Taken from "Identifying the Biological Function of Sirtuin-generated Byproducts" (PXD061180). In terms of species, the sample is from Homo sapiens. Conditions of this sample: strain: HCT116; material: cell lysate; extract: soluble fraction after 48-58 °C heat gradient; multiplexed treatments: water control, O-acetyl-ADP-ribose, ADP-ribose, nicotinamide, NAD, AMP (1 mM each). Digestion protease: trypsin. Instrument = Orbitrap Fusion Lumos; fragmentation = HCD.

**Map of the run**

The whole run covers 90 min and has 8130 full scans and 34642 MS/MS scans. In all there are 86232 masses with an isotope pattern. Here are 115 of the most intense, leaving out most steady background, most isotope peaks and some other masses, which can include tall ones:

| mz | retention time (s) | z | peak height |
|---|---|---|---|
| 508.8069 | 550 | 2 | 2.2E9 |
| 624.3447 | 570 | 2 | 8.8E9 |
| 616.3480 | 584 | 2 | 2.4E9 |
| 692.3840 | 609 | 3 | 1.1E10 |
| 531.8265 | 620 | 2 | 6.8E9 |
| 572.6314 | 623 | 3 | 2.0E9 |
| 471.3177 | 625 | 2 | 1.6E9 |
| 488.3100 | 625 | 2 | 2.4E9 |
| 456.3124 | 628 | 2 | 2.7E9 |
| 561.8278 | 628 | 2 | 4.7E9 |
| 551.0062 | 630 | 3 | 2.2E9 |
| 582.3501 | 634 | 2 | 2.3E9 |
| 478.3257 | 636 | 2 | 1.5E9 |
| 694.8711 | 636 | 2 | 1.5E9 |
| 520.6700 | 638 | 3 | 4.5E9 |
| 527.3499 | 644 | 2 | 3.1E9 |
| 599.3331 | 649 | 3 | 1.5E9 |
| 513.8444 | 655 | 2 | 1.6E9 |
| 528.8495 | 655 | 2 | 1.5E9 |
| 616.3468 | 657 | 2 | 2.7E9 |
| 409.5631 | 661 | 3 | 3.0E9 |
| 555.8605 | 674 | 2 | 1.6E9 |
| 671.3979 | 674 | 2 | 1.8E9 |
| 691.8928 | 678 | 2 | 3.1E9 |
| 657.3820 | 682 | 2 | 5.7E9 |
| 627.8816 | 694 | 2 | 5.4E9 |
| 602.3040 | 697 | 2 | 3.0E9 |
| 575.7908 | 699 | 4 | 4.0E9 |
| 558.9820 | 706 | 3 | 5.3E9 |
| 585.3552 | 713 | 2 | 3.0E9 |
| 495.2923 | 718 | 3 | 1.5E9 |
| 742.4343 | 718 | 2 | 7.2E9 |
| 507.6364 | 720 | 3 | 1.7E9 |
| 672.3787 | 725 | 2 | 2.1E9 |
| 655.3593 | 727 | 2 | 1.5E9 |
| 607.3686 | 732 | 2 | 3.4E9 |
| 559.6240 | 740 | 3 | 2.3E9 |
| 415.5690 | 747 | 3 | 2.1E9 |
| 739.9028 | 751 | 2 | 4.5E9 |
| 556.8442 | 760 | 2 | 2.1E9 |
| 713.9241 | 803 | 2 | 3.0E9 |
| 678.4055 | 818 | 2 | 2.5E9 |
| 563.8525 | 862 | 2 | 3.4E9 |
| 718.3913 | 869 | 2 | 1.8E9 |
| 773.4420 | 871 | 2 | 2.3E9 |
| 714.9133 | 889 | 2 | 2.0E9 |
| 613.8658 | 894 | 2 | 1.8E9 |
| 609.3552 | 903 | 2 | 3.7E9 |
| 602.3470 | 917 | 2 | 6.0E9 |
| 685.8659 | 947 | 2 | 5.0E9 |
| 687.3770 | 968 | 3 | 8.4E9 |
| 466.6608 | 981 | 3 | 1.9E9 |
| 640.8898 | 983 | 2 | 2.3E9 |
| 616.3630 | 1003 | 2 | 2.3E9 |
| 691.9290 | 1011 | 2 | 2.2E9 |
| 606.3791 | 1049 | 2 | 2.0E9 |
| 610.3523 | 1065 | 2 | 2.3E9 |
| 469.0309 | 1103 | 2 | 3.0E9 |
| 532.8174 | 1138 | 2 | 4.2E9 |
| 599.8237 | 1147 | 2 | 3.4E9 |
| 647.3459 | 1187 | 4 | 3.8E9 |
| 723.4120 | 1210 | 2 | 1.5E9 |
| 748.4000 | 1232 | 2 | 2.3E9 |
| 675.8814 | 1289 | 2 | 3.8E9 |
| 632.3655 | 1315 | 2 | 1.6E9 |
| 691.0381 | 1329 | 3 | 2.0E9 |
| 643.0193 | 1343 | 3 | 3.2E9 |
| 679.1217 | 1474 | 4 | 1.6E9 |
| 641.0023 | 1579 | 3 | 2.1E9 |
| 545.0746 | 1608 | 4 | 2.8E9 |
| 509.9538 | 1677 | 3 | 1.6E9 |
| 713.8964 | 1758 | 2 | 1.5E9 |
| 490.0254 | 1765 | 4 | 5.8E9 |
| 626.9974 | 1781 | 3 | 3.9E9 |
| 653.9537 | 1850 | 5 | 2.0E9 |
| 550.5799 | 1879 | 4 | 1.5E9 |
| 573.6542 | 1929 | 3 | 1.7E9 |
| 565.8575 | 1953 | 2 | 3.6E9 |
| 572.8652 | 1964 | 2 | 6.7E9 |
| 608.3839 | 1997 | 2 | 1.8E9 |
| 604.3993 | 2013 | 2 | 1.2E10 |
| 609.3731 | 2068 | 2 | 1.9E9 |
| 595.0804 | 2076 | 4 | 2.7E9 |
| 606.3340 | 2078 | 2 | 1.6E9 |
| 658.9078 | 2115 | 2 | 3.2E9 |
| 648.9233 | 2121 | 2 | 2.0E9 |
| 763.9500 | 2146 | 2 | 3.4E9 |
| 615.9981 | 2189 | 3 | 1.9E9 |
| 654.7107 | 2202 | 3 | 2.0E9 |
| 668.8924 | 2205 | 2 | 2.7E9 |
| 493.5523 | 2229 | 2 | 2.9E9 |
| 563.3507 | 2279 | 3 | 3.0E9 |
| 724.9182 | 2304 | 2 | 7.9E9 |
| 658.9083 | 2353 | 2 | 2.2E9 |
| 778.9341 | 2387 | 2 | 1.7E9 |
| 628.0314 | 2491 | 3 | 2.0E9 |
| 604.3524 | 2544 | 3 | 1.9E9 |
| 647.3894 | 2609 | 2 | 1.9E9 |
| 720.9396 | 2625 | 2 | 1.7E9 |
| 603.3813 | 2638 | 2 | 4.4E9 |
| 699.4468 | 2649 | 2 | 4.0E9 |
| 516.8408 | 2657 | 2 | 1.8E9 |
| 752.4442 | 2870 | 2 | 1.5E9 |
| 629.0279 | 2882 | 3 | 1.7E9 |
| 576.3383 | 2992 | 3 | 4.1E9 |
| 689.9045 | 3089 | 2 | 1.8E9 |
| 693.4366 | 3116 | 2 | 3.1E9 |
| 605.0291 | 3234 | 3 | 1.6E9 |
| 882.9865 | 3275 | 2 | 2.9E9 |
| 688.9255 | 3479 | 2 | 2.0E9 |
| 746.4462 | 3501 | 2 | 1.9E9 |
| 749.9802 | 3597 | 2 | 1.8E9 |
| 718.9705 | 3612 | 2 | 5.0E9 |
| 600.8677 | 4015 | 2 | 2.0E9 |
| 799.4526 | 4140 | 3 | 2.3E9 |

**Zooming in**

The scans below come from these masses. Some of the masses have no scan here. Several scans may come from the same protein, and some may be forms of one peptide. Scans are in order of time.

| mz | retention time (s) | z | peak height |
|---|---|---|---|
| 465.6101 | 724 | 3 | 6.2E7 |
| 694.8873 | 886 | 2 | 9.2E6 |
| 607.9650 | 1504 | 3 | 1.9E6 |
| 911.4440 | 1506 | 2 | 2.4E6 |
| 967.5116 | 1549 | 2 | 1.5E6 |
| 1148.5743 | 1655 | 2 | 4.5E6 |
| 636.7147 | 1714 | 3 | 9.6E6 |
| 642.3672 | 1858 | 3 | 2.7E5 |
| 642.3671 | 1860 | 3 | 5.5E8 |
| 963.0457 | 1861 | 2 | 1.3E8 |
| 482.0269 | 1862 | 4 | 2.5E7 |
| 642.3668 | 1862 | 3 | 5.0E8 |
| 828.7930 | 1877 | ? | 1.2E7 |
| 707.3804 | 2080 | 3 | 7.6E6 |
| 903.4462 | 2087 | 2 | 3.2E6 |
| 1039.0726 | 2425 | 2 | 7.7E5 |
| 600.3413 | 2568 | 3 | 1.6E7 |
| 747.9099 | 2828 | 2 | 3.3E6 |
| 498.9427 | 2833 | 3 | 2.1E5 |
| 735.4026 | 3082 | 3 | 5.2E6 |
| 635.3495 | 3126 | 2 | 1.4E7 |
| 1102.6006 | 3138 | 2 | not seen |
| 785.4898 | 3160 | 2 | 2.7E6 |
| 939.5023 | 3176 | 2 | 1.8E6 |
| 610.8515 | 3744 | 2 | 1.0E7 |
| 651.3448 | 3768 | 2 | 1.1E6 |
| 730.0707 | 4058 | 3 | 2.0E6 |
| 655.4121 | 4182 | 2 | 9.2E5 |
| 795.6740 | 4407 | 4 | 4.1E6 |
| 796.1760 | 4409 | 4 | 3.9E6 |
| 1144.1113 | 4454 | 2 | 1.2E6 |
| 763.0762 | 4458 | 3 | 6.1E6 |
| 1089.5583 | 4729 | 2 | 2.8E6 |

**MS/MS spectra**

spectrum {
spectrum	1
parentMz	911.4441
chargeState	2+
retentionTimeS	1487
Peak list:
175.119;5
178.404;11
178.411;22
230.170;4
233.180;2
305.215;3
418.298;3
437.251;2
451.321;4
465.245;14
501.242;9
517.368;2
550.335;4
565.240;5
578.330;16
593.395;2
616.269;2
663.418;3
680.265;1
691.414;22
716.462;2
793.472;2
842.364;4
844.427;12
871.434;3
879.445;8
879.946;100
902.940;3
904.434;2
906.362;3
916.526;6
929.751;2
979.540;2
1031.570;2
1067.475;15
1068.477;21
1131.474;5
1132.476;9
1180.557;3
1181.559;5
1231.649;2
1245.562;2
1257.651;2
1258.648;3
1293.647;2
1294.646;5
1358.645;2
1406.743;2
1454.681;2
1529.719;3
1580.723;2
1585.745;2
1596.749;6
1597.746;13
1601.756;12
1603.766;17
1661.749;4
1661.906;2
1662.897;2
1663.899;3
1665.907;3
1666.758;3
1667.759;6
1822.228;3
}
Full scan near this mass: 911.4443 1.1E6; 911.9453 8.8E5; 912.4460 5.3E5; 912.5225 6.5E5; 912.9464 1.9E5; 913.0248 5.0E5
Peptide matches:
  [TMTpro]-C[Carbamidomethyl]ILPQPEDM[Oxidation]NER: 99%
Peak labels: 175.119: y1 | 305.215: intact tag | 437.251: a1 | 465.245: b1 | 501.242: y4-CH4SO | 550.335: a2 | 565.240: y4 | 578.330: b2 | 616.269: y5-CH4SO | 663.418: a3 | 680.265: y5 | 691.414: b3 | 842.364: y7-CH4SO | 879.445: precursor-CH4SO^2 | 906.362: y7 | 916.526: b5 | 1067.475: y9-CH4SO | 1131.474: y9 | 1180.557: y10-CH4SO | 1257.651: b8 | 1293.647: y11-CH4SO

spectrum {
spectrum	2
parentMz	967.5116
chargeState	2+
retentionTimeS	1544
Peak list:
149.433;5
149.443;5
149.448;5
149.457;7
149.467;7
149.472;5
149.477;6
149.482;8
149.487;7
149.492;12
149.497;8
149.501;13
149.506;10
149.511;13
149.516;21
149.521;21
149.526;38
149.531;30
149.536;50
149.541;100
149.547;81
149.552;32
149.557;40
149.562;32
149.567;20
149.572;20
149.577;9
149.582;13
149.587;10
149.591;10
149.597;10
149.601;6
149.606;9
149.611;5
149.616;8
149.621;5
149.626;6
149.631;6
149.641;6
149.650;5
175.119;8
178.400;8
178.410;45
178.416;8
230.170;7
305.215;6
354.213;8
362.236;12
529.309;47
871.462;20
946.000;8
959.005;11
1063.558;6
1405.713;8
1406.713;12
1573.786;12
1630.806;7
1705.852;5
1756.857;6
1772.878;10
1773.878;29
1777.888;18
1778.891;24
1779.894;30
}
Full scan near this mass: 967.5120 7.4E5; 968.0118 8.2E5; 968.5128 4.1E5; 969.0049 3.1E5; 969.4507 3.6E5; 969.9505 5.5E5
Peptide matches:
  [TMTpro]-GPTSTSIDNIDGTPVR: 90%
Peak labels: 175.119: y1 | 305.215: intact tag | 354.213: y3-NH3 | 362.236: b1 | 529.309: y5 | 871.462: y8 | 959.005: precursor-NH3^2 | 1063.558: b8 | 1405.713: b11 | 1406.713: b11 M+1

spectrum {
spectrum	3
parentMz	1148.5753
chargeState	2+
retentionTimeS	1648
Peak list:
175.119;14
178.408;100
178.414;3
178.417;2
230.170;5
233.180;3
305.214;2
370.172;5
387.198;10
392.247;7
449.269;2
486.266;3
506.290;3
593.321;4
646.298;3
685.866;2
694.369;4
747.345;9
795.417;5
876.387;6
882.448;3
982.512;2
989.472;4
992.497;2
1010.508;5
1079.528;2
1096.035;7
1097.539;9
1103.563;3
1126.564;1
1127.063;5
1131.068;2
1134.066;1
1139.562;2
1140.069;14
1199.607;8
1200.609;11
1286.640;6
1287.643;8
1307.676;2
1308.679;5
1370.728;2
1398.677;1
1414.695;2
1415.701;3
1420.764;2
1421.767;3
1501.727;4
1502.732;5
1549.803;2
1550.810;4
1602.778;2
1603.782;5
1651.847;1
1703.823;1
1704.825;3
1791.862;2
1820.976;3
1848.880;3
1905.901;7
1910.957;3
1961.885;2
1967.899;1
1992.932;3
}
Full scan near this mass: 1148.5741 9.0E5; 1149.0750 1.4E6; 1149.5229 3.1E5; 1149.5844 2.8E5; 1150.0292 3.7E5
Peptide matches:
  [TMTpro]-SGGSTTSQSPLLETC[Carbamidomethyl]VPDR: 99%
Peak labels: 175.119: y1 | 305.214: intact tag | 370.172: y3-NH3 | 387.198: y3 | 392.247: b1 | 449.269: b2 | 486.266: y4 | 506.290: b3 | 593.321: b4 | 646.298: y5 | 694.369: b5 | 747.345: y6 | 795.417: b6 | 876.387: y7 | 882.448: b7 | 982.512: a8 | 989.472: y8 | 992.497: b8-H2O | 1010.508: b8 | 1079.528: b9-H2O | 1097.539: b9 | 1139.562: precursor-H2O^2 | 1140.069: precursor-NH3^2 | 1199.607: y10 | 1200.609: y10 M+1 | 1286.640: y11 | 1287.643: y11 M+1 | 1307.676: b11 | 1414.695: y12 | 1415.701: y12 M+1 | 1420.764: b12 | 1421.767: b12 M+1 | 1501.727: y13 | 1502.732: y13 M+1 | 1549.803: b13 | 1550.810: b13 M+1 | 1602.778: y14 | 1703.823: y15

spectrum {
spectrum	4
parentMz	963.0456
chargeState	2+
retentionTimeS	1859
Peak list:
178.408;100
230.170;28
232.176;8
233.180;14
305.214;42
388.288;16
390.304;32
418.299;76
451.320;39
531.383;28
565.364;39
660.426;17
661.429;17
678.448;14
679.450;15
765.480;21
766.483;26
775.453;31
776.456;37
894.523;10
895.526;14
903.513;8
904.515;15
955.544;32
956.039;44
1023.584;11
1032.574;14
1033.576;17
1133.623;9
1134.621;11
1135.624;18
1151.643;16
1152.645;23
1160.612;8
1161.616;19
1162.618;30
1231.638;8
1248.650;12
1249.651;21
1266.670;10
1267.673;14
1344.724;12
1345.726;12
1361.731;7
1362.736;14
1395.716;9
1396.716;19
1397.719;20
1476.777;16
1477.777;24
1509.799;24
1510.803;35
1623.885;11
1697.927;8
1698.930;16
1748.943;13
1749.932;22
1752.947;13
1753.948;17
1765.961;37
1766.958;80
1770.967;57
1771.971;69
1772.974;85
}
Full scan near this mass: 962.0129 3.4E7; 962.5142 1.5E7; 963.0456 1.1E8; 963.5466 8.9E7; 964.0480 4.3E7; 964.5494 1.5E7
Peptide matches:
  [TMTpro]-IIEDQQESLNK[TMTpro]: 99%
Peak labels: 305.214: intact tag | 390.304: a1 | 418.299: b1 | 451.320: y1 | 531.383: b2 | 565.364: y2 | 660.426: b3 | 678.448: y3 | 765.480: y4 | 775.453: b4 | 894.523: y5 | 903.513: b5 | 1133.623: y7-NH3 | 1134.621: y7-NH3 M+1 | 1160.612: b7 | 1248.650: y8-NH3

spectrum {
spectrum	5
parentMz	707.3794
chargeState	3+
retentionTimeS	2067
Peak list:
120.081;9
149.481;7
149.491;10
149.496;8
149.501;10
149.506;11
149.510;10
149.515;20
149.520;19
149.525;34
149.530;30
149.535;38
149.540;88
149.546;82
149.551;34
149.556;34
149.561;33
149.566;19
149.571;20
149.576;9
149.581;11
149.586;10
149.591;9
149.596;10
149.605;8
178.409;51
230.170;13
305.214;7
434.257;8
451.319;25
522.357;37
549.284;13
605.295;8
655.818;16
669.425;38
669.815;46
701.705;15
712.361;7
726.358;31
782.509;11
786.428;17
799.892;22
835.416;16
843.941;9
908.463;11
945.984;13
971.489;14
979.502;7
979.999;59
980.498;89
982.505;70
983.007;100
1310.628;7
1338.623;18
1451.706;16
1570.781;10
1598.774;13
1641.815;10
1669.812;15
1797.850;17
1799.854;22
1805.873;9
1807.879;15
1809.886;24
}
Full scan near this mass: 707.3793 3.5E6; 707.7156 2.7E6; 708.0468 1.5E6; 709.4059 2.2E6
Peptide matches:
  [TMTpro]-EDRFENNELFAK[TMTpro]: 98%
Peak labels: 120.081: immonium F | 305.214: intact tag | 434.257: b1 | 451.319: y1 | 522.357: y2 | 549.284: b2 | 605.295: b7^2 | 669.425: y3 | 669.815: b8^2 | 701.705: precursor-NH3^3 | 726.358: b9^2 | 782.509: y4 | 786.428: y10^2 | 799.892: b10^2 | 835.416: b11^2 | 843.941: y11^2 | 1310.628: a8 | 1338.623: b8 | 1451.706: b9 | 1570.781: a10 | 1598.774: b10 | 1641.815: a11 | 1669.812: b11

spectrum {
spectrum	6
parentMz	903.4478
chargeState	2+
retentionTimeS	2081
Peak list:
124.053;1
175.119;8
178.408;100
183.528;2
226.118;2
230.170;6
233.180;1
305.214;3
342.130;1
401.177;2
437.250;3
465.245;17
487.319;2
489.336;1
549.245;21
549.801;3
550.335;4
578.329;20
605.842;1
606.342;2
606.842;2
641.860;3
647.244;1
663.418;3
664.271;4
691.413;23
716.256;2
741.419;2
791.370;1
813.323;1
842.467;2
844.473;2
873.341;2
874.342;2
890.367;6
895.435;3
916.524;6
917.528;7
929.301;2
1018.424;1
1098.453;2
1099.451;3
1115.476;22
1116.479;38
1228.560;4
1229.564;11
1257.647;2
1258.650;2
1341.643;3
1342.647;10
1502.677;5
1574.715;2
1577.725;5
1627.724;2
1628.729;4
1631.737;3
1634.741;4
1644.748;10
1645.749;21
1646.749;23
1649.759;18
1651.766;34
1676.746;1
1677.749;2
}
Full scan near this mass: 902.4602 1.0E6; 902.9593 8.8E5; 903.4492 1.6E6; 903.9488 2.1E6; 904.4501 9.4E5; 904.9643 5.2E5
Compared with scan 1, this peptide measures about 15.99 Da lighter. Shared peaks include scan 1's b1, b2, b3, b5, b8 and y1. Moved by the same mass: that scan's y4 to 549.245, y5 to 664.271, y7 to 890.367, y9 to 1115.476.
Peptide matches:
  [TMTpro]-C[Carbamidomethyl]ILPQPEDMNER: 99%
Peak labels: 175.119: y1 | 305.214: intact tag | 342.130: int PED | 401.177: y3-NH3 | 437.250: a1 | 465.245: b1 | 549.245: y4 | 550.335: a2 | 578.329: b2 | 647.244: y5-NH3 | 663.418: a3 | 664.271: y5 | 691.413: b3 | 716.256: int PEDMNE | 873.341: y7-NH3 | 890.367: y7 | 916.524: b5 | 917.528: b5 M+1 | 1018.424: y8 | 1098.453: y9-NH3 | 1115.476: y9 | 1228.560: y10 | 1257.647: b8 | 1258.650: b8 M+1 | 1341.643: y11

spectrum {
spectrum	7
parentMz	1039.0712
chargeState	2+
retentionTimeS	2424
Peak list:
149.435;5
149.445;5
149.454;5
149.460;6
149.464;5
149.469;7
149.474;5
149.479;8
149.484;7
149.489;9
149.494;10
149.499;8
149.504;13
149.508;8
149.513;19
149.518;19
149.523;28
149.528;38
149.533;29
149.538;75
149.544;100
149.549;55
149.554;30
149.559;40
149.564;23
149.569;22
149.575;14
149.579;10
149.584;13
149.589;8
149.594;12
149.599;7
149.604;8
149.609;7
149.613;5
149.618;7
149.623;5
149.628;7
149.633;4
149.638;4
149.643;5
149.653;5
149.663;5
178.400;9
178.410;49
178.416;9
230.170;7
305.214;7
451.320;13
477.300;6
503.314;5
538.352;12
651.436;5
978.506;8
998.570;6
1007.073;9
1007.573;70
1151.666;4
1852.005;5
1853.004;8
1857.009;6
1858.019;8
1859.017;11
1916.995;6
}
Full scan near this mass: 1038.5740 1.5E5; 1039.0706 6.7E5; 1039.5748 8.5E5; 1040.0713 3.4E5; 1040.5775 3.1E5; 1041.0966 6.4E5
Peptide matches:
  [TMTpro]-PTSSSVDTM[Oxidation]SLLSK[TMTpro]: 85%
Peak labels: 305.214: intact tag | 451.320: y1 | 503.314: b2 | 538.352: y2 | 651.436: y3 | 978.506: b7 | 1007.073: precursor-CH4SO^2

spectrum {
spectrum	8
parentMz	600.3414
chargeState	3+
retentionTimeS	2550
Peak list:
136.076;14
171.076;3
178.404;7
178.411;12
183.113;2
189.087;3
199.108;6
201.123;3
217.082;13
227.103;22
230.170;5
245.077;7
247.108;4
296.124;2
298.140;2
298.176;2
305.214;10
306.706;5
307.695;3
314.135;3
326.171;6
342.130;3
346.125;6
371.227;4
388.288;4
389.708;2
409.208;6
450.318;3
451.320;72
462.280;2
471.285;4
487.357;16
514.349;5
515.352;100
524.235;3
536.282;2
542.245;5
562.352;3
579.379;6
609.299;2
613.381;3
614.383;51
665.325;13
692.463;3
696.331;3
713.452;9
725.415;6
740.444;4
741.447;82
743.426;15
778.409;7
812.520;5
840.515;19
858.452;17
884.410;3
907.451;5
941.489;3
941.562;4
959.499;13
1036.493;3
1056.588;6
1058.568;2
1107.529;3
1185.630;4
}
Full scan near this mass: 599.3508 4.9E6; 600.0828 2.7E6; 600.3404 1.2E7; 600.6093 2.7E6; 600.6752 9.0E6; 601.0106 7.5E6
Peptide matches:
  [TMTpro]-PLPEVTDEYK[TMTpro]: 99%
Peak labels: 136.076: immonium Y | 183.113: int VT-H2O | 189.087: int TD-CO | 199.108: int PE-CO | 201.123: int VT | 217.082: int TD | 227.103: int PE | 245.077: int DE | 305.214: intact tag | 307.695: y2^2 | 326.171: int PEV | 346.125: int TDE | 451.320: y1 | 487.357: a2 | 515.352: b2 | 542.245: int PEVTD | 614.383: y2 | 713.452: a4 | 725.415: y3-H2O | 741.447: b4 | 743.426: y3 | 812.520: a5 | 840.515: b5 | 858.452: y4 | 941.489: y5-H2O | 941.562: b6 | 959.499: y5 | 1056.588: b7 | 1058.568: y6 | 1185.630: b8

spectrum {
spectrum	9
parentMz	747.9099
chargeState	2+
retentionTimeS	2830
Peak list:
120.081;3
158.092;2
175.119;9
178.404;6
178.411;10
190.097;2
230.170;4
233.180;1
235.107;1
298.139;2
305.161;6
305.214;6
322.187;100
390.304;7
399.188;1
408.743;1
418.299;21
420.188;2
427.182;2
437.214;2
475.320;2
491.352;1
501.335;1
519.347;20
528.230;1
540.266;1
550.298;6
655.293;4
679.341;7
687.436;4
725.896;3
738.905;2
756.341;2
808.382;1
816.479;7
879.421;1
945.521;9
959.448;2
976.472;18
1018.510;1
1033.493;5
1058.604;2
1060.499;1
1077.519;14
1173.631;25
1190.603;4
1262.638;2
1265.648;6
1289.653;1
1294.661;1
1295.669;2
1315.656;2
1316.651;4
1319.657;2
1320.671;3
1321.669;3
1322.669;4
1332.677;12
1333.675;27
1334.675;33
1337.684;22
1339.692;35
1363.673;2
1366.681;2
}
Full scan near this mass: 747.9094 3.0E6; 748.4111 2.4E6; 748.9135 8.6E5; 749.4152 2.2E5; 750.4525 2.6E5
Peptide matches:
  [TMTpro]-ITPAEELDFR: 99%
Peak labels: 120.081: immonium F | 158.092: y1-NH3 | 175.119: y1 | 298.139: int PAE | 305.161: y2-NH3 | 305.214: intact tag | 322.187: y2 | 390.304: a1 | 399.188: int TPAE | 418.299: b1 | 420.188: y3-NH3 | 427.182: int PAEE | 437.214: y3 | 491.352: a2 | 501.335: b2-H2O | 519.347: b2 | 540.266: int PAEEL | 550.298: y4 | 655.293: int PAEELD | 679.341: y5 | 687.436: b4 | 738.905: precursor-H2O^2 | 808.382: y6 | 816.479: b5 | 879.421: y7 | 945.521: b6 | 959.448: y8-NH3 | 976.472: y8 | 1058.604: b7 | 1060.499: y9-NH3 | 1077.519: y9 | 1173.631: b8

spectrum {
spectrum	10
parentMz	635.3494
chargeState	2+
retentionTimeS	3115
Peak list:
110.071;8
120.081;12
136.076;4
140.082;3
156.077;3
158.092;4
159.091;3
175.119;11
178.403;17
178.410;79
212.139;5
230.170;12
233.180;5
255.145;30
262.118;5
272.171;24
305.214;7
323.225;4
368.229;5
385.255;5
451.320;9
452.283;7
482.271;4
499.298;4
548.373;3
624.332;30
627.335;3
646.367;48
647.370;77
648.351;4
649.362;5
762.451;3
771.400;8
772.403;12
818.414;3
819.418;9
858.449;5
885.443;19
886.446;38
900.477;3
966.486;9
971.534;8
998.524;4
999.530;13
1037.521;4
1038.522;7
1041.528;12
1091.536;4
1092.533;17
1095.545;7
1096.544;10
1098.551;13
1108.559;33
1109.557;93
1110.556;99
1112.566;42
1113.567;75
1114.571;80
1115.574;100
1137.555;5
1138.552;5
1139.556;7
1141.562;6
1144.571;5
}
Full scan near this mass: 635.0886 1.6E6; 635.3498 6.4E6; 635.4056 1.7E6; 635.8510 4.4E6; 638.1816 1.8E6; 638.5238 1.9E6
Peptide matches:
  [TMTpro]-FGDFNLPR: 99%
Peak labels: 120.081: immonium F | 158.092: y1-NH3 | 175.119: y1 | 255.145: y2-NH3 | 272.171: y2 | 305.214: intact tag | 368.229: y3-NH3 | 385.255: y3 | 452.283: b1 | 482.271: y4-NH3 | 499.298: y4 | 624.332: b3 | 646.367: y5 | 771.400: b4 | 818.414: y7 | 885.443: b5 | 998.524: b6

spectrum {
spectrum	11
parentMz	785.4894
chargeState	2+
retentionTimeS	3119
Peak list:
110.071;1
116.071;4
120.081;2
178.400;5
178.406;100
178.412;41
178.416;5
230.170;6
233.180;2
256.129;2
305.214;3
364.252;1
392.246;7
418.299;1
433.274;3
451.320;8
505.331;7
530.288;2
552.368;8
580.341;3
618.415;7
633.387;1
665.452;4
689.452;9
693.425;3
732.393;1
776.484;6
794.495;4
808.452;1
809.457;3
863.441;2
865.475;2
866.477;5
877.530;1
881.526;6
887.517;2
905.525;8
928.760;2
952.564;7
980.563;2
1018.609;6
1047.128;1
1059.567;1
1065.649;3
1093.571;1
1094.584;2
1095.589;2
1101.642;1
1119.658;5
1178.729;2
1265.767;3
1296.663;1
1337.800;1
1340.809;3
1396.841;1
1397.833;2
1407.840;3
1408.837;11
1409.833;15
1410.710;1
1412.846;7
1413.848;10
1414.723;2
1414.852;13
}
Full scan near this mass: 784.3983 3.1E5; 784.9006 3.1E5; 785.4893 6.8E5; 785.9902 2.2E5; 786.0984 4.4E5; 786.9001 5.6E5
Peptide matches:
  [TMTpro]-SLLASELTK[TMTpro]: 99%
Peak labels: 305.214: intact tag | 364.252: a1 | 392.246: b1 | 451.320: y1 | 505.331: b2 | 552.368: y2 | 618.415: b3 | 665.452: y3 | 689.452: b4 | 776.484: b5 | 794.495: y4 | 877.530: a6 | 881.526: y5 | 887.517: b6-H2O | 905.525: b6 | 952.564: y6 | 1018.609: b7 | 1065.649: y7 | 1101.642: b8-H2O | 1119.658: b8 | 1178.729: y8

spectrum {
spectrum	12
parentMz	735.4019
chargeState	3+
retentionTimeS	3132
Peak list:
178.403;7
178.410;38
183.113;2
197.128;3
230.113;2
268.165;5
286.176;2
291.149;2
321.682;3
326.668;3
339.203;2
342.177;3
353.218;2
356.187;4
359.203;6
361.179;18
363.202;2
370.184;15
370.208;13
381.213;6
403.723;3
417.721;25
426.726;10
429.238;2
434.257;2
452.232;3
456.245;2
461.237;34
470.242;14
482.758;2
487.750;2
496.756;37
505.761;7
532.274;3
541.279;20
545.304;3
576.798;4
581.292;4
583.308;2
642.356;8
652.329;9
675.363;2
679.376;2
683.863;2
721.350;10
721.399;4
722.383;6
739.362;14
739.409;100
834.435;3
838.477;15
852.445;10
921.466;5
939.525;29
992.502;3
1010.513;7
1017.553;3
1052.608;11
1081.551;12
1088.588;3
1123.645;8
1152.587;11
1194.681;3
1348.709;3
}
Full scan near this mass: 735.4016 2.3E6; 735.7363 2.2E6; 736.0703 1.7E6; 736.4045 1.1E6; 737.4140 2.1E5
Peptide matches:
  [TMTpro]-EM[Oxidation]ASLSAAAITVPPSVPSR: 99%
Peak labels: 197.128: int VP | 230.113: int SAA | 268.165: int AIT-H2O | 286.176: int AIT | 321.682: y6^2 | 342.177: y3-NH3 | 359.203: y3 | 370.208: y7^2 | 381.213: int VPPS | 434.257: b1 | 545.304: y5 | 581.292: b2 | 642.356: y6 | 652.329: b3 | 675.363: b4-CH4SO | 721.350: b4-H2O | 721.399: y7-H2O | 722.383: y7-NH3 | 739.362: b4 | 739.409: y7 | 834.435: b5-H2O | 838.477: y8 | 852.445: b5 | 921.466: b6-H2O | 939.525: y9 | 992.502: b7-H2O | 1010.513: b7 | 1017.553: b8-CH4SO | 1052.608: y10 | 1081.551: b8 | 1088.588: b9-CH4SO | 1123.645: y11 | 1152.587: b9 | 1194.681: y12 | 1348.709: b11-H2O

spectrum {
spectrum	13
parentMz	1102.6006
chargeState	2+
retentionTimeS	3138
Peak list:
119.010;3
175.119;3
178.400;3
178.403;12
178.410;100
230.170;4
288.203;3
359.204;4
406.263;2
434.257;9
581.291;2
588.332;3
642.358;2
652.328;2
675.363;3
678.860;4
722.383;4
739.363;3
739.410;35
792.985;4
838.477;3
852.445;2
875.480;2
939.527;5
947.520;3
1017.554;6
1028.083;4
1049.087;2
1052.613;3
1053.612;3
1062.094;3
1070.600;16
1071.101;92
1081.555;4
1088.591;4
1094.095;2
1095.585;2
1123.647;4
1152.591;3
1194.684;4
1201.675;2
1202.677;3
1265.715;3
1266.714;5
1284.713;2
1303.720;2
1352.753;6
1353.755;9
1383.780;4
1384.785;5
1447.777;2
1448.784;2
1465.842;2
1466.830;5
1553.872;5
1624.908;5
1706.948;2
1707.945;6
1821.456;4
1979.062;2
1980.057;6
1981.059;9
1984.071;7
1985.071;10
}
The same neutral mass as scan 12, at another charge and at about the same time. The peaks in common include scan 12's y3, y6, y7, y8, y9, y10, y11 and y12.
Peptide matches:
  [TMTpro]-EM[Oxidation]ASLSAAAITVPPSVPSR: 99%
Peak labels: 175.119: y1 | 359.204: y3 | 406.263: a1 | 434.257: b1 | 581.291: b2 | 588.332: b3-CH4SO | 642.358: y6 | 652.328: b3 | 675.363: b4-CH4SO | 722.383: y7-NH3 | 739.363: b4 | 739.410: y7 | 838.477: y8 | 852.445: b5 | 875.480: b6-CH4SO | 939.527: y9 | 1017.554: b8-CH4SO | 1052.613: y10 | 1053.612: y10 M+1 | 1070.600: precursor-CH4SO^2 | 1081.555: b8 | 1088.591: b9-CH4SO | 1094.095: precursor-NH3^2 | 1123.647: y11 | 1152.591: b9 | 1194.684: y12 | 1201.675: b10-CH4SO | 1202.677: b10-CH4SO M+1 | 1265.715: y13 | 1352.753: y14 | 1353.755: y14 M+1 | 1447.777: b12-H2O | 1448.784: b12-H2O M+1 | 1465.842: y15 | 1706.948: y18-CH4SO

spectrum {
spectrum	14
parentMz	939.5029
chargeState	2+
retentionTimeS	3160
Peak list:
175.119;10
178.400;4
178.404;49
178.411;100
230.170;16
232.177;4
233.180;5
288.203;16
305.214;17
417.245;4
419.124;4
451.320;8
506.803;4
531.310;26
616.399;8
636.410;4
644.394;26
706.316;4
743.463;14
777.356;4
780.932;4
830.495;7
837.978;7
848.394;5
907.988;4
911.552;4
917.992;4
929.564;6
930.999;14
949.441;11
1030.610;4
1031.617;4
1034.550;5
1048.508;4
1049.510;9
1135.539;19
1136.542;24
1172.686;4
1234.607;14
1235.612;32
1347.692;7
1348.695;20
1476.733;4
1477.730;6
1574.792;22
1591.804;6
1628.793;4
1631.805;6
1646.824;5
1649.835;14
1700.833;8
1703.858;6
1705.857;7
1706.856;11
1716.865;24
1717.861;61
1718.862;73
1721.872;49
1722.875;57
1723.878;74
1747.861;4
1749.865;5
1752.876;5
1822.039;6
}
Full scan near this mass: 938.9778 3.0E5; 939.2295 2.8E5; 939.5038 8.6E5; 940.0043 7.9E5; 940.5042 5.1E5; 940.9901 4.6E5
Peptide matches:
  [TMTpro]-PEIVSVTAAC[Carbamidomethyl]EELR: 99%
Peak labels: 175.119: y1 | 288.203: y2 | 305.214: intact tag | 417.245: y3 | 419.124: int C[Carbamidomethyl]EE | 531.310: b2 | 616.399: a3 | 644.394: b3 | 706.316: y5 | 743.463: b4 | 777.356: y6 | 830.495: b5 | 848.394: y7 | 911.552: b6-H2O | 929.564: b6 | 949.441: y8 | 1030.610: b7 | 1031.617: b7 M+1 | 1048.508: y9 | 1135.539: y10 | 1136.542: y10 M+1 | 1172.686: b9 | 1234.607: y11 | 1347.692: y12 | 1476.733: y13 | 1477.730: y13 M+1

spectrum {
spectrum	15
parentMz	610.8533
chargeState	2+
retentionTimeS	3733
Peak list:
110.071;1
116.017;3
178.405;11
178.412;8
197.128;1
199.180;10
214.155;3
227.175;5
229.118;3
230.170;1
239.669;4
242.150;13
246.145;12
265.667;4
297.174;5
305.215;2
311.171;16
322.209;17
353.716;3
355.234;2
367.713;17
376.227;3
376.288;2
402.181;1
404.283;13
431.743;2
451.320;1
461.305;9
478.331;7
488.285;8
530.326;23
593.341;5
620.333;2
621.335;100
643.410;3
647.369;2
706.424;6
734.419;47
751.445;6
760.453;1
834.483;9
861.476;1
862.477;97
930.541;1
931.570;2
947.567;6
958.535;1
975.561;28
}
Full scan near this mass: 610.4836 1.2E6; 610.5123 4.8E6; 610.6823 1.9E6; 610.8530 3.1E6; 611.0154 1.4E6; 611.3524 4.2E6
Peptide matches:
  [TMTpro]-VGC[Carbamidomethyl]LQLIN: 99%
Peak labels: 199.180: int LI-CO | 214.155: int LQ-CO | 227.175: int LI | 229.118: y2-NH3 | 242.150: int LQ | 246.145: y2 | 305.215: intact tag | 355.234: int LQL | 376.288: a1 | 402.181: int C[Carbamidomethyl]LQ | 404.283: b1 | 461.305: b2 | 593.341: a3 | 621.335: b3 | 706.424: a4 | 734.419: b4 | 834.483: a5 | 862.477: b5 | 947.567: a6 | 958.535: b6-NH3 | 975.561: b6

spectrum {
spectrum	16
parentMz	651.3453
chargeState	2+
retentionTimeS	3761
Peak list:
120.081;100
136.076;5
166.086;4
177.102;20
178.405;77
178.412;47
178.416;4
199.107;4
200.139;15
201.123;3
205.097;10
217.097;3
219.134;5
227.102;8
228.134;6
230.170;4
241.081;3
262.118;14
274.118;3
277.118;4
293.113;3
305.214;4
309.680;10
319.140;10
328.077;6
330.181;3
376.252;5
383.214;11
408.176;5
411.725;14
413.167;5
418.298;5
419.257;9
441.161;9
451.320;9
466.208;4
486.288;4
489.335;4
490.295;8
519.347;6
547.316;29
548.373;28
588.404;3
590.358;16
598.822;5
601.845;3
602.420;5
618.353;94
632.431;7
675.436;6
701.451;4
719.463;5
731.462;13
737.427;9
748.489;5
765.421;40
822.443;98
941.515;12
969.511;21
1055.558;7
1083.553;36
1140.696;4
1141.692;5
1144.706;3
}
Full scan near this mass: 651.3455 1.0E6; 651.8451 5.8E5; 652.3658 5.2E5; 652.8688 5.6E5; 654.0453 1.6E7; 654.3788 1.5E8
Peptide matches:
  [TMTpro]-NAGAFGFNIS: 99%
Peak labels: 120.081: immonium F | 177.102: int FG-CO | 200.139: int NI-CO | 201.123: y2-H2O | 205.097: int FG | 219.134: y2 | 228.134: int NI | 262.118: int FN | 305.214: intact tag | 319.140: int GFN | 419.257: b1 | 466.208: int FGFN | 490.295: b2 | 547.316: b3 | 590.358: a4 | 618.353: b4 | 737.427: a5 | 765.421: b5 | 822.443: b6 | 941.515: a7 | 969.511: b7 | 1055.558: a8 | 1083.553: b8

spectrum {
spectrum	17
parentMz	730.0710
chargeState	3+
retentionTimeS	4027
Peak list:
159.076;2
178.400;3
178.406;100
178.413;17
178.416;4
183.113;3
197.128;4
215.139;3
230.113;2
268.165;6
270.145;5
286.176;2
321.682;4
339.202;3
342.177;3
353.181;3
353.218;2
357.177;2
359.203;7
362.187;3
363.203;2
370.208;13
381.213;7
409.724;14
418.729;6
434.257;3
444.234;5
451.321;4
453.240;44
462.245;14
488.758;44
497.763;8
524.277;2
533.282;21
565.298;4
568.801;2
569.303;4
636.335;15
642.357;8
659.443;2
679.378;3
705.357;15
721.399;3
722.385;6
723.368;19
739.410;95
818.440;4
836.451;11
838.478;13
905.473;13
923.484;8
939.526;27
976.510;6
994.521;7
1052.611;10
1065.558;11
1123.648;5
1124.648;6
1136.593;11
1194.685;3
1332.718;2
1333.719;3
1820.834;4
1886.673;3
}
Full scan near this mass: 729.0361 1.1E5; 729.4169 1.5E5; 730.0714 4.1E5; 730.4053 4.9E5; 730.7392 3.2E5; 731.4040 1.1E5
Against scan 12, the neutral mass is about 15.99 Da lighter. Shared peaks include scan 12's y6^2, y7, y7^2, y8, y9, y10, y11 and y12. Shifted by that mass: that scan's b2 to 565.298, b3 to 636.335, b4 to 723.368, b5 to 836.451, b7 to 994.521.
Peptide matches:
  [TMTpro]-EMASLSAAAITVPPSVPSR: 99%
Peak labels: 159.076: int AS | 197.128: int VP | 215.139: int IT | 230.113: int SAA | 268.165: int AIT-H2O | 286.176: int AIT | 321.682: y6^2 | 342.177: y3-NH3 | 359.203: y3 | 370.208: y7^2 | 381.213: int VPPS | 434.257: b1 | 565.298: b2 | 636.335: b3 | 642.357: y6 | 705.357: b4-H2O | 721.399: y7-H2O | 722.385: y7-NH3 | 723.368: b4 | 739.410: y7 | 818.440: b5-H2O | 836.451: b5 | 838.478: y8 | 905.473: b6-H2O | 923.484: b6 | 939.526: y9 | 976.510: b7-H2O | 994.521: b7 | 1052.611: y10 | 1065.558: b8 | 1123.648: y11 | 1124.648: y11 M+1 | 1136.593: b9 | 1194.685: y12 | 1332.718: b11-H2O | 1333.719: b11-H2O M+1

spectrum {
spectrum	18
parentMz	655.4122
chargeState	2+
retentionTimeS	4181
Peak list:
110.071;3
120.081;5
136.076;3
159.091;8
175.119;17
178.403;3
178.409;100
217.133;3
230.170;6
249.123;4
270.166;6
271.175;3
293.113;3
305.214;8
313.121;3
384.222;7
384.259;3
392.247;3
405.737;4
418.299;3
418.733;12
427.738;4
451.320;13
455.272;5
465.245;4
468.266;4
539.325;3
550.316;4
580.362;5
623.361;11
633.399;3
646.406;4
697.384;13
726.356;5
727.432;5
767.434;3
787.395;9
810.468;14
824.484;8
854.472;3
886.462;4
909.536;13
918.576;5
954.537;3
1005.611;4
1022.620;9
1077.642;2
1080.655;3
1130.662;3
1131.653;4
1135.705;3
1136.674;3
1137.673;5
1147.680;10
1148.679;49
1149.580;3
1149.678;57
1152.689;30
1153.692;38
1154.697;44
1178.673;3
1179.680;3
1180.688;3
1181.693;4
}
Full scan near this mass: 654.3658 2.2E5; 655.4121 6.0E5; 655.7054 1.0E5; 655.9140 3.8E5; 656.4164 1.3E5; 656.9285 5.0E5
Peptide matches:
  [TMTpro]-SGTFIVLIR: 99%
Peak labels: 120.081: immonium F | 175.119: y1 | 271.175: y2-NH3 | 305.214: intact tag | 384.259: y3-NH3 | 392.247: b1 | 550.316: b3 | 646.406: precursor-H2O^2 | 697.384: b4 | 810.468: b5 | 909.536: b6 | 918.576: y8 | 1022.620: b7 | 1135.705: b8

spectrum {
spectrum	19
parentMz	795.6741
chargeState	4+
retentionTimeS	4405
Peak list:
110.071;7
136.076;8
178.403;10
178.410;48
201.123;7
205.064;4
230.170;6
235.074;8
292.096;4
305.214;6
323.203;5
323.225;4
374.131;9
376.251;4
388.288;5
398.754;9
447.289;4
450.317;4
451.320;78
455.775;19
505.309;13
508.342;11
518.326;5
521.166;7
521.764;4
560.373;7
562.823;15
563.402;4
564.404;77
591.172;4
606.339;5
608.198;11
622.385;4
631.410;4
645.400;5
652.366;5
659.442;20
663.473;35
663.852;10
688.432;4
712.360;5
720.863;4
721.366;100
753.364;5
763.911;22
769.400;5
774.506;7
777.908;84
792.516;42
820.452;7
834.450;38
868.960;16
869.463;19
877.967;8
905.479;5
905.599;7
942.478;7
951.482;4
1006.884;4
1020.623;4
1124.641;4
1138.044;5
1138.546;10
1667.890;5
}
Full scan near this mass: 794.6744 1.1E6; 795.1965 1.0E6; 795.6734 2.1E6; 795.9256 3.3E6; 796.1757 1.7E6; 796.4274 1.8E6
Peptide matches:
  [TMTpro]-AAIVHNVDSDDLISM[Oxidation]GSNDIEVLK[TMTpro]: 99%
Peak labels: 110.071: immonium H | 201.123: int IS | 205.064: int M[Oxidation]G | 235.074: int SM[Oxidation] | 292.096: int SM[Oxidation]G | 305.214: intact tag | 374.131: int GSND | 376.251: b1 | 398.754: b5^2 | 447.289: b2 | 451.320: y1 | 455.775: b6^2 | 505.309: b7^2 | 560.373: b3 | 562.823: b8^2 | 564.404: y2 | 606.339: b9^2 | 659.442: b4 | 663.473: y3 | 663.852: b10^2 | 712.360: b11-H2O^2 | 721.366: b11^2 | 769.400: b12-NH3^2 | 774.506: y4-H2O | 777.908: b12^2 | 792.516: y4 | 834.450: b13^2 | 868.960: b14-H2O^2 | 869.463: b14-H2O^2 M+1 | 877.967: b14^2 | 905.599: y5 | 942.478: b15-H2O^2 | 951.482: b15^2 | 1020.623: y6 | 1124.641: b8 | 1138.044: b19^2 | 1138.546: b19^2 M+1 | 1667.890: b13

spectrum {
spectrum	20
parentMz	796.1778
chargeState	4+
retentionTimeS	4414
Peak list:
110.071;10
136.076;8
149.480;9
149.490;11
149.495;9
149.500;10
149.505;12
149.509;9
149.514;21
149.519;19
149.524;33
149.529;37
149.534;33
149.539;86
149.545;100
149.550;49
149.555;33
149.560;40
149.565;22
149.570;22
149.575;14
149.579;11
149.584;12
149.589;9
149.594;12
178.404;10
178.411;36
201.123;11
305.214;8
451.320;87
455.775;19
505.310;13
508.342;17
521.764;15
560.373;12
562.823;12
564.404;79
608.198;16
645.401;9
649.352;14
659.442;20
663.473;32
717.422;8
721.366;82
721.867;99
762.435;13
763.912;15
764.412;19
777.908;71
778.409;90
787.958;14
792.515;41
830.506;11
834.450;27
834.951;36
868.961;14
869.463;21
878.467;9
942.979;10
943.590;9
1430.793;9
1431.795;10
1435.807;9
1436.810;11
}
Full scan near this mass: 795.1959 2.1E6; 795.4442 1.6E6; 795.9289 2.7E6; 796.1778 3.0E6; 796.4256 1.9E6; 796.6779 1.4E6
Peptide matches:
  [TMTpro]-AAIVHNVDSDDLISM[Oxidation]GSNDIEVLK[TMTpro] as its M+2 isotope: 98%
Peak labels: 110.071: immonium H | 305.214: intact tag | 451.320: y1 | 455.775: b6^2 | 505.310: b7^2 | 560.373: b3 | 562.823: b8^2 | 564.404: y2 | 659.442: b4 | 663.473: y3 | 721.366: b11^2 | 721.867: b11^2 M+1 | 777.908: b12^2 | 778.409: b12^2 M+1 | 792.515: y4 | 834.450: b13^2 | 834.951: b13^2 M+1 | 868.961: b14-H2O^2 | 869.463: b14-H2O^2 M+1 | 942.979: b15-NH3^2

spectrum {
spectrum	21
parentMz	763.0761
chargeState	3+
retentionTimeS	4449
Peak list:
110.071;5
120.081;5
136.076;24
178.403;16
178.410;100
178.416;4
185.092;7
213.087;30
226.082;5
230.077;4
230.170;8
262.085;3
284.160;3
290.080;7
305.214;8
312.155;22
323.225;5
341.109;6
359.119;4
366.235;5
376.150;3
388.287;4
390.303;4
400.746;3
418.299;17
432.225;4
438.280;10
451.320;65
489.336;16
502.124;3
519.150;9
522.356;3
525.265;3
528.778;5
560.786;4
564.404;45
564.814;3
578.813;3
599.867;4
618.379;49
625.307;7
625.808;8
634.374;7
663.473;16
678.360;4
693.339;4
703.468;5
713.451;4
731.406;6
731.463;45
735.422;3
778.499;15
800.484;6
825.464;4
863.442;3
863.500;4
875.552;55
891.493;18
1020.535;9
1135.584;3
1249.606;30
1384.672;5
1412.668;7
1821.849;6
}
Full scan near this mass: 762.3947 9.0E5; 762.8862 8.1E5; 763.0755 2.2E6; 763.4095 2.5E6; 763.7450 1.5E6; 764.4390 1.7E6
Peptide matches:
  [TMTpro]-LAELC[Carbamidomethyl]ENDYPDVLK[TMTpro]: 99%
Peak labels: 136.076: immonium Y | 185.092: int PD-CO | 213.087: int PD | 230.077: int ND | 262.085: int C[Carbamidomethyl]E-CO | 290.080: int C[Carbamidomethyl]E | 305.214: intact tag | 312.155: int PDV | 341.109: int END-H2O | 359.119: int END | 376.150: int DYP | 390.303: a1 | 418.299: b1 | 438.280: y5^2 | 451.320: y1 | 489.336: b2 | 519.150: int C[Carbamidomethyl]END | 564.404: y2 | 618.379: b3 | 663.473: y3 | 703.468: a4 | 713.451: b4-H2O | 731.463: b4 | 778.499: y4 | 863.500: a5 | 875.552: y5 | 891.493: b5 | 1020.535: b6 | 1249.606: b8 | 1384.672: a9 | 1412.668: b9

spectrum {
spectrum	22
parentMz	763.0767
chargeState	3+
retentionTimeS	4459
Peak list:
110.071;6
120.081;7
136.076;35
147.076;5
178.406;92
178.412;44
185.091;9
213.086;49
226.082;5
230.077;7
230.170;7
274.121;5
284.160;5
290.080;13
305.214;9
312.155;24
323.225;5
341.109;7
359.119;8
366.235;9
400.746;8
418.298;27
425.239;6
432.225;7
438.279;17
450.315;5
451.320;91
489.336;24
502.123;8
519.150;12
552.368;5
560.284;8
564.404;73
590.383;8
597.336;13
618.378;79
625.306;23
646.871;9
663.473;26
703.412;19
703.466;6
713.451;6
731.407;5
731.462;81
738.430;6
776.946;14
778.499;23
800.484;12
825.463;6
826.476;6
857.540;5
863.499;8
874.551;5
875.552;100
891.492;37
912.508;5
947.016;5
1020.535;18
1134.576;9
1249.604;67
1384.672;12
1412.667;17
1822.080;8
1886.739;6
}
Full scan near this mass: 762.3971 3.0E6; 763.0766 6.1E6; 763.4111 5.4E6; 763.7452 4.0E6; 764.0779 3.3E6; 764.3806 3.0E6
Same precursor as scan 21 and at about the same time. Shared peaks include that scan's b8, b9, y1, y2, y3, y4, y5 and y5^2.
Peptide matches:
  [TMTpro]-LAELC[Carbamidomethyl]ENDYPDVLK[TMTpro]: 99%
Peak labels: 136.076: immonium Y | 185.091: int PD-CO | 213.086: int PD | 230.077: int ND | 274.121: int LC[Carbamidomethyl] | 290.080: int C[Carbamidomethyl]E | 305.214: intact tag | 312.155: int PDV | 341.109: int END-H2O | 359.119: int END | 418.298: b1 | 425.239: int PDVL | 438.279: y5^2 | 451.320: y1 | 489.336: b2 | 519.150: int C[Carbamidomethyl]END | 564.404: y2 | 590.383: a3 | 618.378: b3 | 663.473: y3 | 703.466: a4 | 713.451: b4-H2O | 731.462: b4 | 778.499: y4 | 857.540: y5-H2O | 863.499: a5 | 875.552: y5 | 891.492: b5 | 1020.535: b6 | 1134.576: b7 | 1249.604: b8 | 1384.672: a9 | 1412.667: b9

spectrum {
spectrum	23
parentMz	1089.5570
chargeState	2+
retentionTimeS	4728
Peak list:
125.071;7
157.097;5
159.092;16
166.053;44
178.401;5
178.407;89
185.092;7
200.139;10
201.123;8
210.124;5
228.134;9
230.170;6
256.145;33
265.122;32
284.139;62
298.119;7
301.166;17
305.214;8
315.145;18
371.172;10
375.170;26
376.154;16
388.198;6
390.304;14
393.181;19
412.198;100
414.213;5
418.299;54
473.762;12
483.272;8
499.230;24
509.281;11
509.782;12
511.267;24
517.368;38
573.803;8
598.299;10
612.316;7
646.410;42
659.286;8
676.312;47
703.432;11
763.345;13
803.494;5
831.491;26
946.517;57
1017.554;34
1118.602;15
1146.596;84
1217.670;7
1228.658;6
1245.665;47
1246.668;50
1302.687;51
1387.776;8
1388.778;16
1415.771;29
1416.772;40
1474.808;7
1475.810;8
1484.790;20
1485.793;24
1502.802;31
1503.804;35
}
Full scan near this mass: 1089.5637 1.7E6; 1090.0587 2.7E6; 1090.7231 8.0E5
Peptide matches:
  [TMTpro]-IVEGQDAEVGLSPWQVM[Oxidation]: 99%
Peak labels: 157.097: int VG | 159.092: immonium W | 166.053: y1 | 185.092: int SP | 200.139: int QV-CO | 201.123: y2-CH4SO | 228.134: int QV | 256.145: int PW-CO | 265.122: y2 | 284.139: int PW | 305.214: intact tag | 315.145: int WQ | 371.172: int SPW | 375.170: y3-H2O | 376.154: y3-NH3 | 390.304: a1 | 393.181: y3 | 412.198: int PWQ | 414.213: int WQV | 418.299: b1 | 499.230: int SPWQ | 511.267: int PWQV | 517.368: b2 | 612.316: y5-CH4SO | 646.410: b3 | 659.286: y5-NH3 | 676.312: y5 | 703.432: b4 | 763.345: y6 | 803.494: a5 | 831.491: b5 | 946.517: b6 | 1017.554: b7 | 1118.602: a8 | 1146.596: b8 | 1217.670: a9 | 1245.665: b9 | 1246.668: b9 M+1 | 1302.687: b10 | 1387.776: a11 | 1415.771: b11 | 1416.772: b11 M+1 | 1474.808: a12 | 1475.810: a12 M+1 | 1484.790: b12-H2O | 1485.793: b12-H2O M+1 | 1502.802: b12 | 1503.804: b12 M+1

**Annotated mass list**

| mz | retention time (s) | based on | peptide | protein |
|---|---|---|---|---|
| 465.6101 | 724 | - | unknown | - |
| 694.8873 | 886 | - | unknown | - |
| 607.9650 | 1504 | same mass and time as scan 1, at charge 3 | [TMTpro]-C[Carbamidomethyl]ILPQPEDM[Oxidation]NER | DIAPH1 |
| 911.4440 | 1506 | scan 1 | [TMTpro]-C[Carbamidomethyl]ILPQPEDM[Oxidation]NER | DIAPH1 |
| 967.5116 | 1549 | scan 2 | [TMTpro]-GPTSTSIDNIDGTPVR | RPRD2 |
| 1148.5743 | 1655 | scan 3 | [TMTpro]-SGGSTTSQSPLLETC[Carbamidomethyl]VPDR | F2 of Bos taurus, a contaminant |
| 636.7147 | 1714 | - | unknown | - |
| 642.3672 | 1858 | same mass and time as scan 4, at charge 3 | [TMTpro]-IIEDQQESLNK[TMTpro] | SSB |
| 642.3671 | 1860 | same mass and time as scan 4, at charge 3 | [TMTpro]-IIEDQQESLNK[TMTpro] | SSB |
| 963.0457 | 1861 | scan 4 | [TMTpro]-IIEDQQESLNK[TMTpro] | SSB |
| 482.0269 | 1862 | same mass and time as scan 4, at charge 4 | [TMTpro]-IIEDQQESLNK[TMTpro] | SSB |
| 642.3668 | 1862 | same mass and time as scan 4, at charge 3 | [TMTpro]-IIEDQQESLNK[TMTpro] | SSB |
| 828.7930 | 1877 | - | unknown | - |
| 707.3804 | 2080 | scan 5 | [TMTpro]-EDRFENNELFAK[TMTpro] | DIAPH1 |
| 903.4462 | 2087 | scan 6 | [TMTpro]-C[Carbamidomethyl]ILPQPEDMNER | DIAPH1 |
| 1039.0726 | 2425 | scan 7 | [TMTpro]-PTSSSVDTM[Oxidation]SLLSK[TMTpro] | RPRD2 |
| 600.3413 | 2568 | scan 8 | [TMTpro]-PLPEVTDEYK[TMTpro] | SSB |
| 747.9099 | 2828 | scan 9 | [TMTpro]-ITPAEELDFR | DIAPH1 |
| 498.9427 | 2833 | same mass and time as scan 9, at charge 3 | [TMTpro]-ITPAEELDFR | DIAPH1 |
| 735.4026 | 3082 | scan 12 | [TMTpro]-EM[Oxidation]ASLSAAAITVPPSVPSR | DIAPH1 |
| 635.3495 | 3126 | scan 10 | [TMTpro]-FGDFNLPR | SSB |
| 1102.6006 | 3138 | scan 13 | [TMTpro]-EM[Oxidation]ASLSAAAITVPPSVPSR | DIAPH1 |
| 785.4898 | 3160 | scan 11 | [TMTpro]-SLLASELTK[TMTpro] | DIAPH1 |
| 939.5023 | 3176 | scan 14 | [TMTpro]-PEIVSVTAAC[Carbamidomethyl]EELR | DIAPH1 |
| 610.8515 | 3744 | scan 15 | [TMTpro]-VGC[Carbamidomethyl]LQLIN | DIAPH1 |
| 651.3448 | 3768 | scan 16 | [TMTpro]-NAGAFGFNIS | DIAPH1 |
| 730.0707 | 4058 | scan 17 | [TMTpro]-EMASLSAAAITVPPSVPSR | DIAPH1 |
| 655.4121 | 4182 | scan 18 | [TMTpro]-SGTFIVLIR | RNF13 |
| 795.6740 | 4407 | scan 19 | [TMTpro]-AAIVHNVDSDDLISM[Oxidation]GSNDIEVLK[TMTpro] | RNF13 |
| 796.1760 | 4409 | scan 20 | [TMTpro]-AAIVHNVDSDDLISM[Oxidation]GSNDIEVLK[TMTpro] as its M+2 isotope | RNF13 |
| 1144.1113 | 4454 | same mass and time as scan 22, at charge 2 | [TMTpro]-LAELC[Carbamidomethyl]ENDYPDVLK[TMTpro] | DIAPH1 |
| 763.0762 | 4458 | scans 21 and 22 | [TMTpro]-LAELC[Carbamidomethyl]ENDYPDVLK[TMTpro] | DIAPH1 |
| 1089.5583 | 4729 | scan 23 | [TMTpro]-IVEGQDAEVGLSPWQVM[Oxidation] | F2 of Bos taurus, a contaminant |

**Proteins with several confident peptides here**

- Scans 1, 5, 6, 9, 11, 12, 13, 14, 15, 16, 17, 21 and 22: 9 peptides of Protein diaphanous homolog 1 (DIAPH1, O60610). These scans cover residues 267-278, 312-319, 322-331, 561-579, 803-814, 955-968, 993-1002, 1023-1036 and 1231-1239 of its 1272 residues.
- Scans 2 and 7: 2 peptides of Regulation of nuclear pre-mRNA domain-containing protein 2 (RPRD2, Q5VT52). These scans cover residues 711-726 and 742-755 of its 1461 residues.
- Scans 3 and 23: 2 peptides of Prothrombin (F2, P00735, Bos taurus), a common contaminant. These scans cover residues 200-218 and 367-383 of its 625 residues.
- Scans 4, 8 and 10: 3 peptides of Lupus La protein (SSB, P05455). These scans cover residues 25-32, 96-105 and 318-328 of its 408 residues.
- Scans 18, 19 and 20: 2 peptides of E3 ubiquitin-protein ligase RNF13 (RNF13, O43567). These scans cover residues 90-98 and 118-141 of its 381 residues.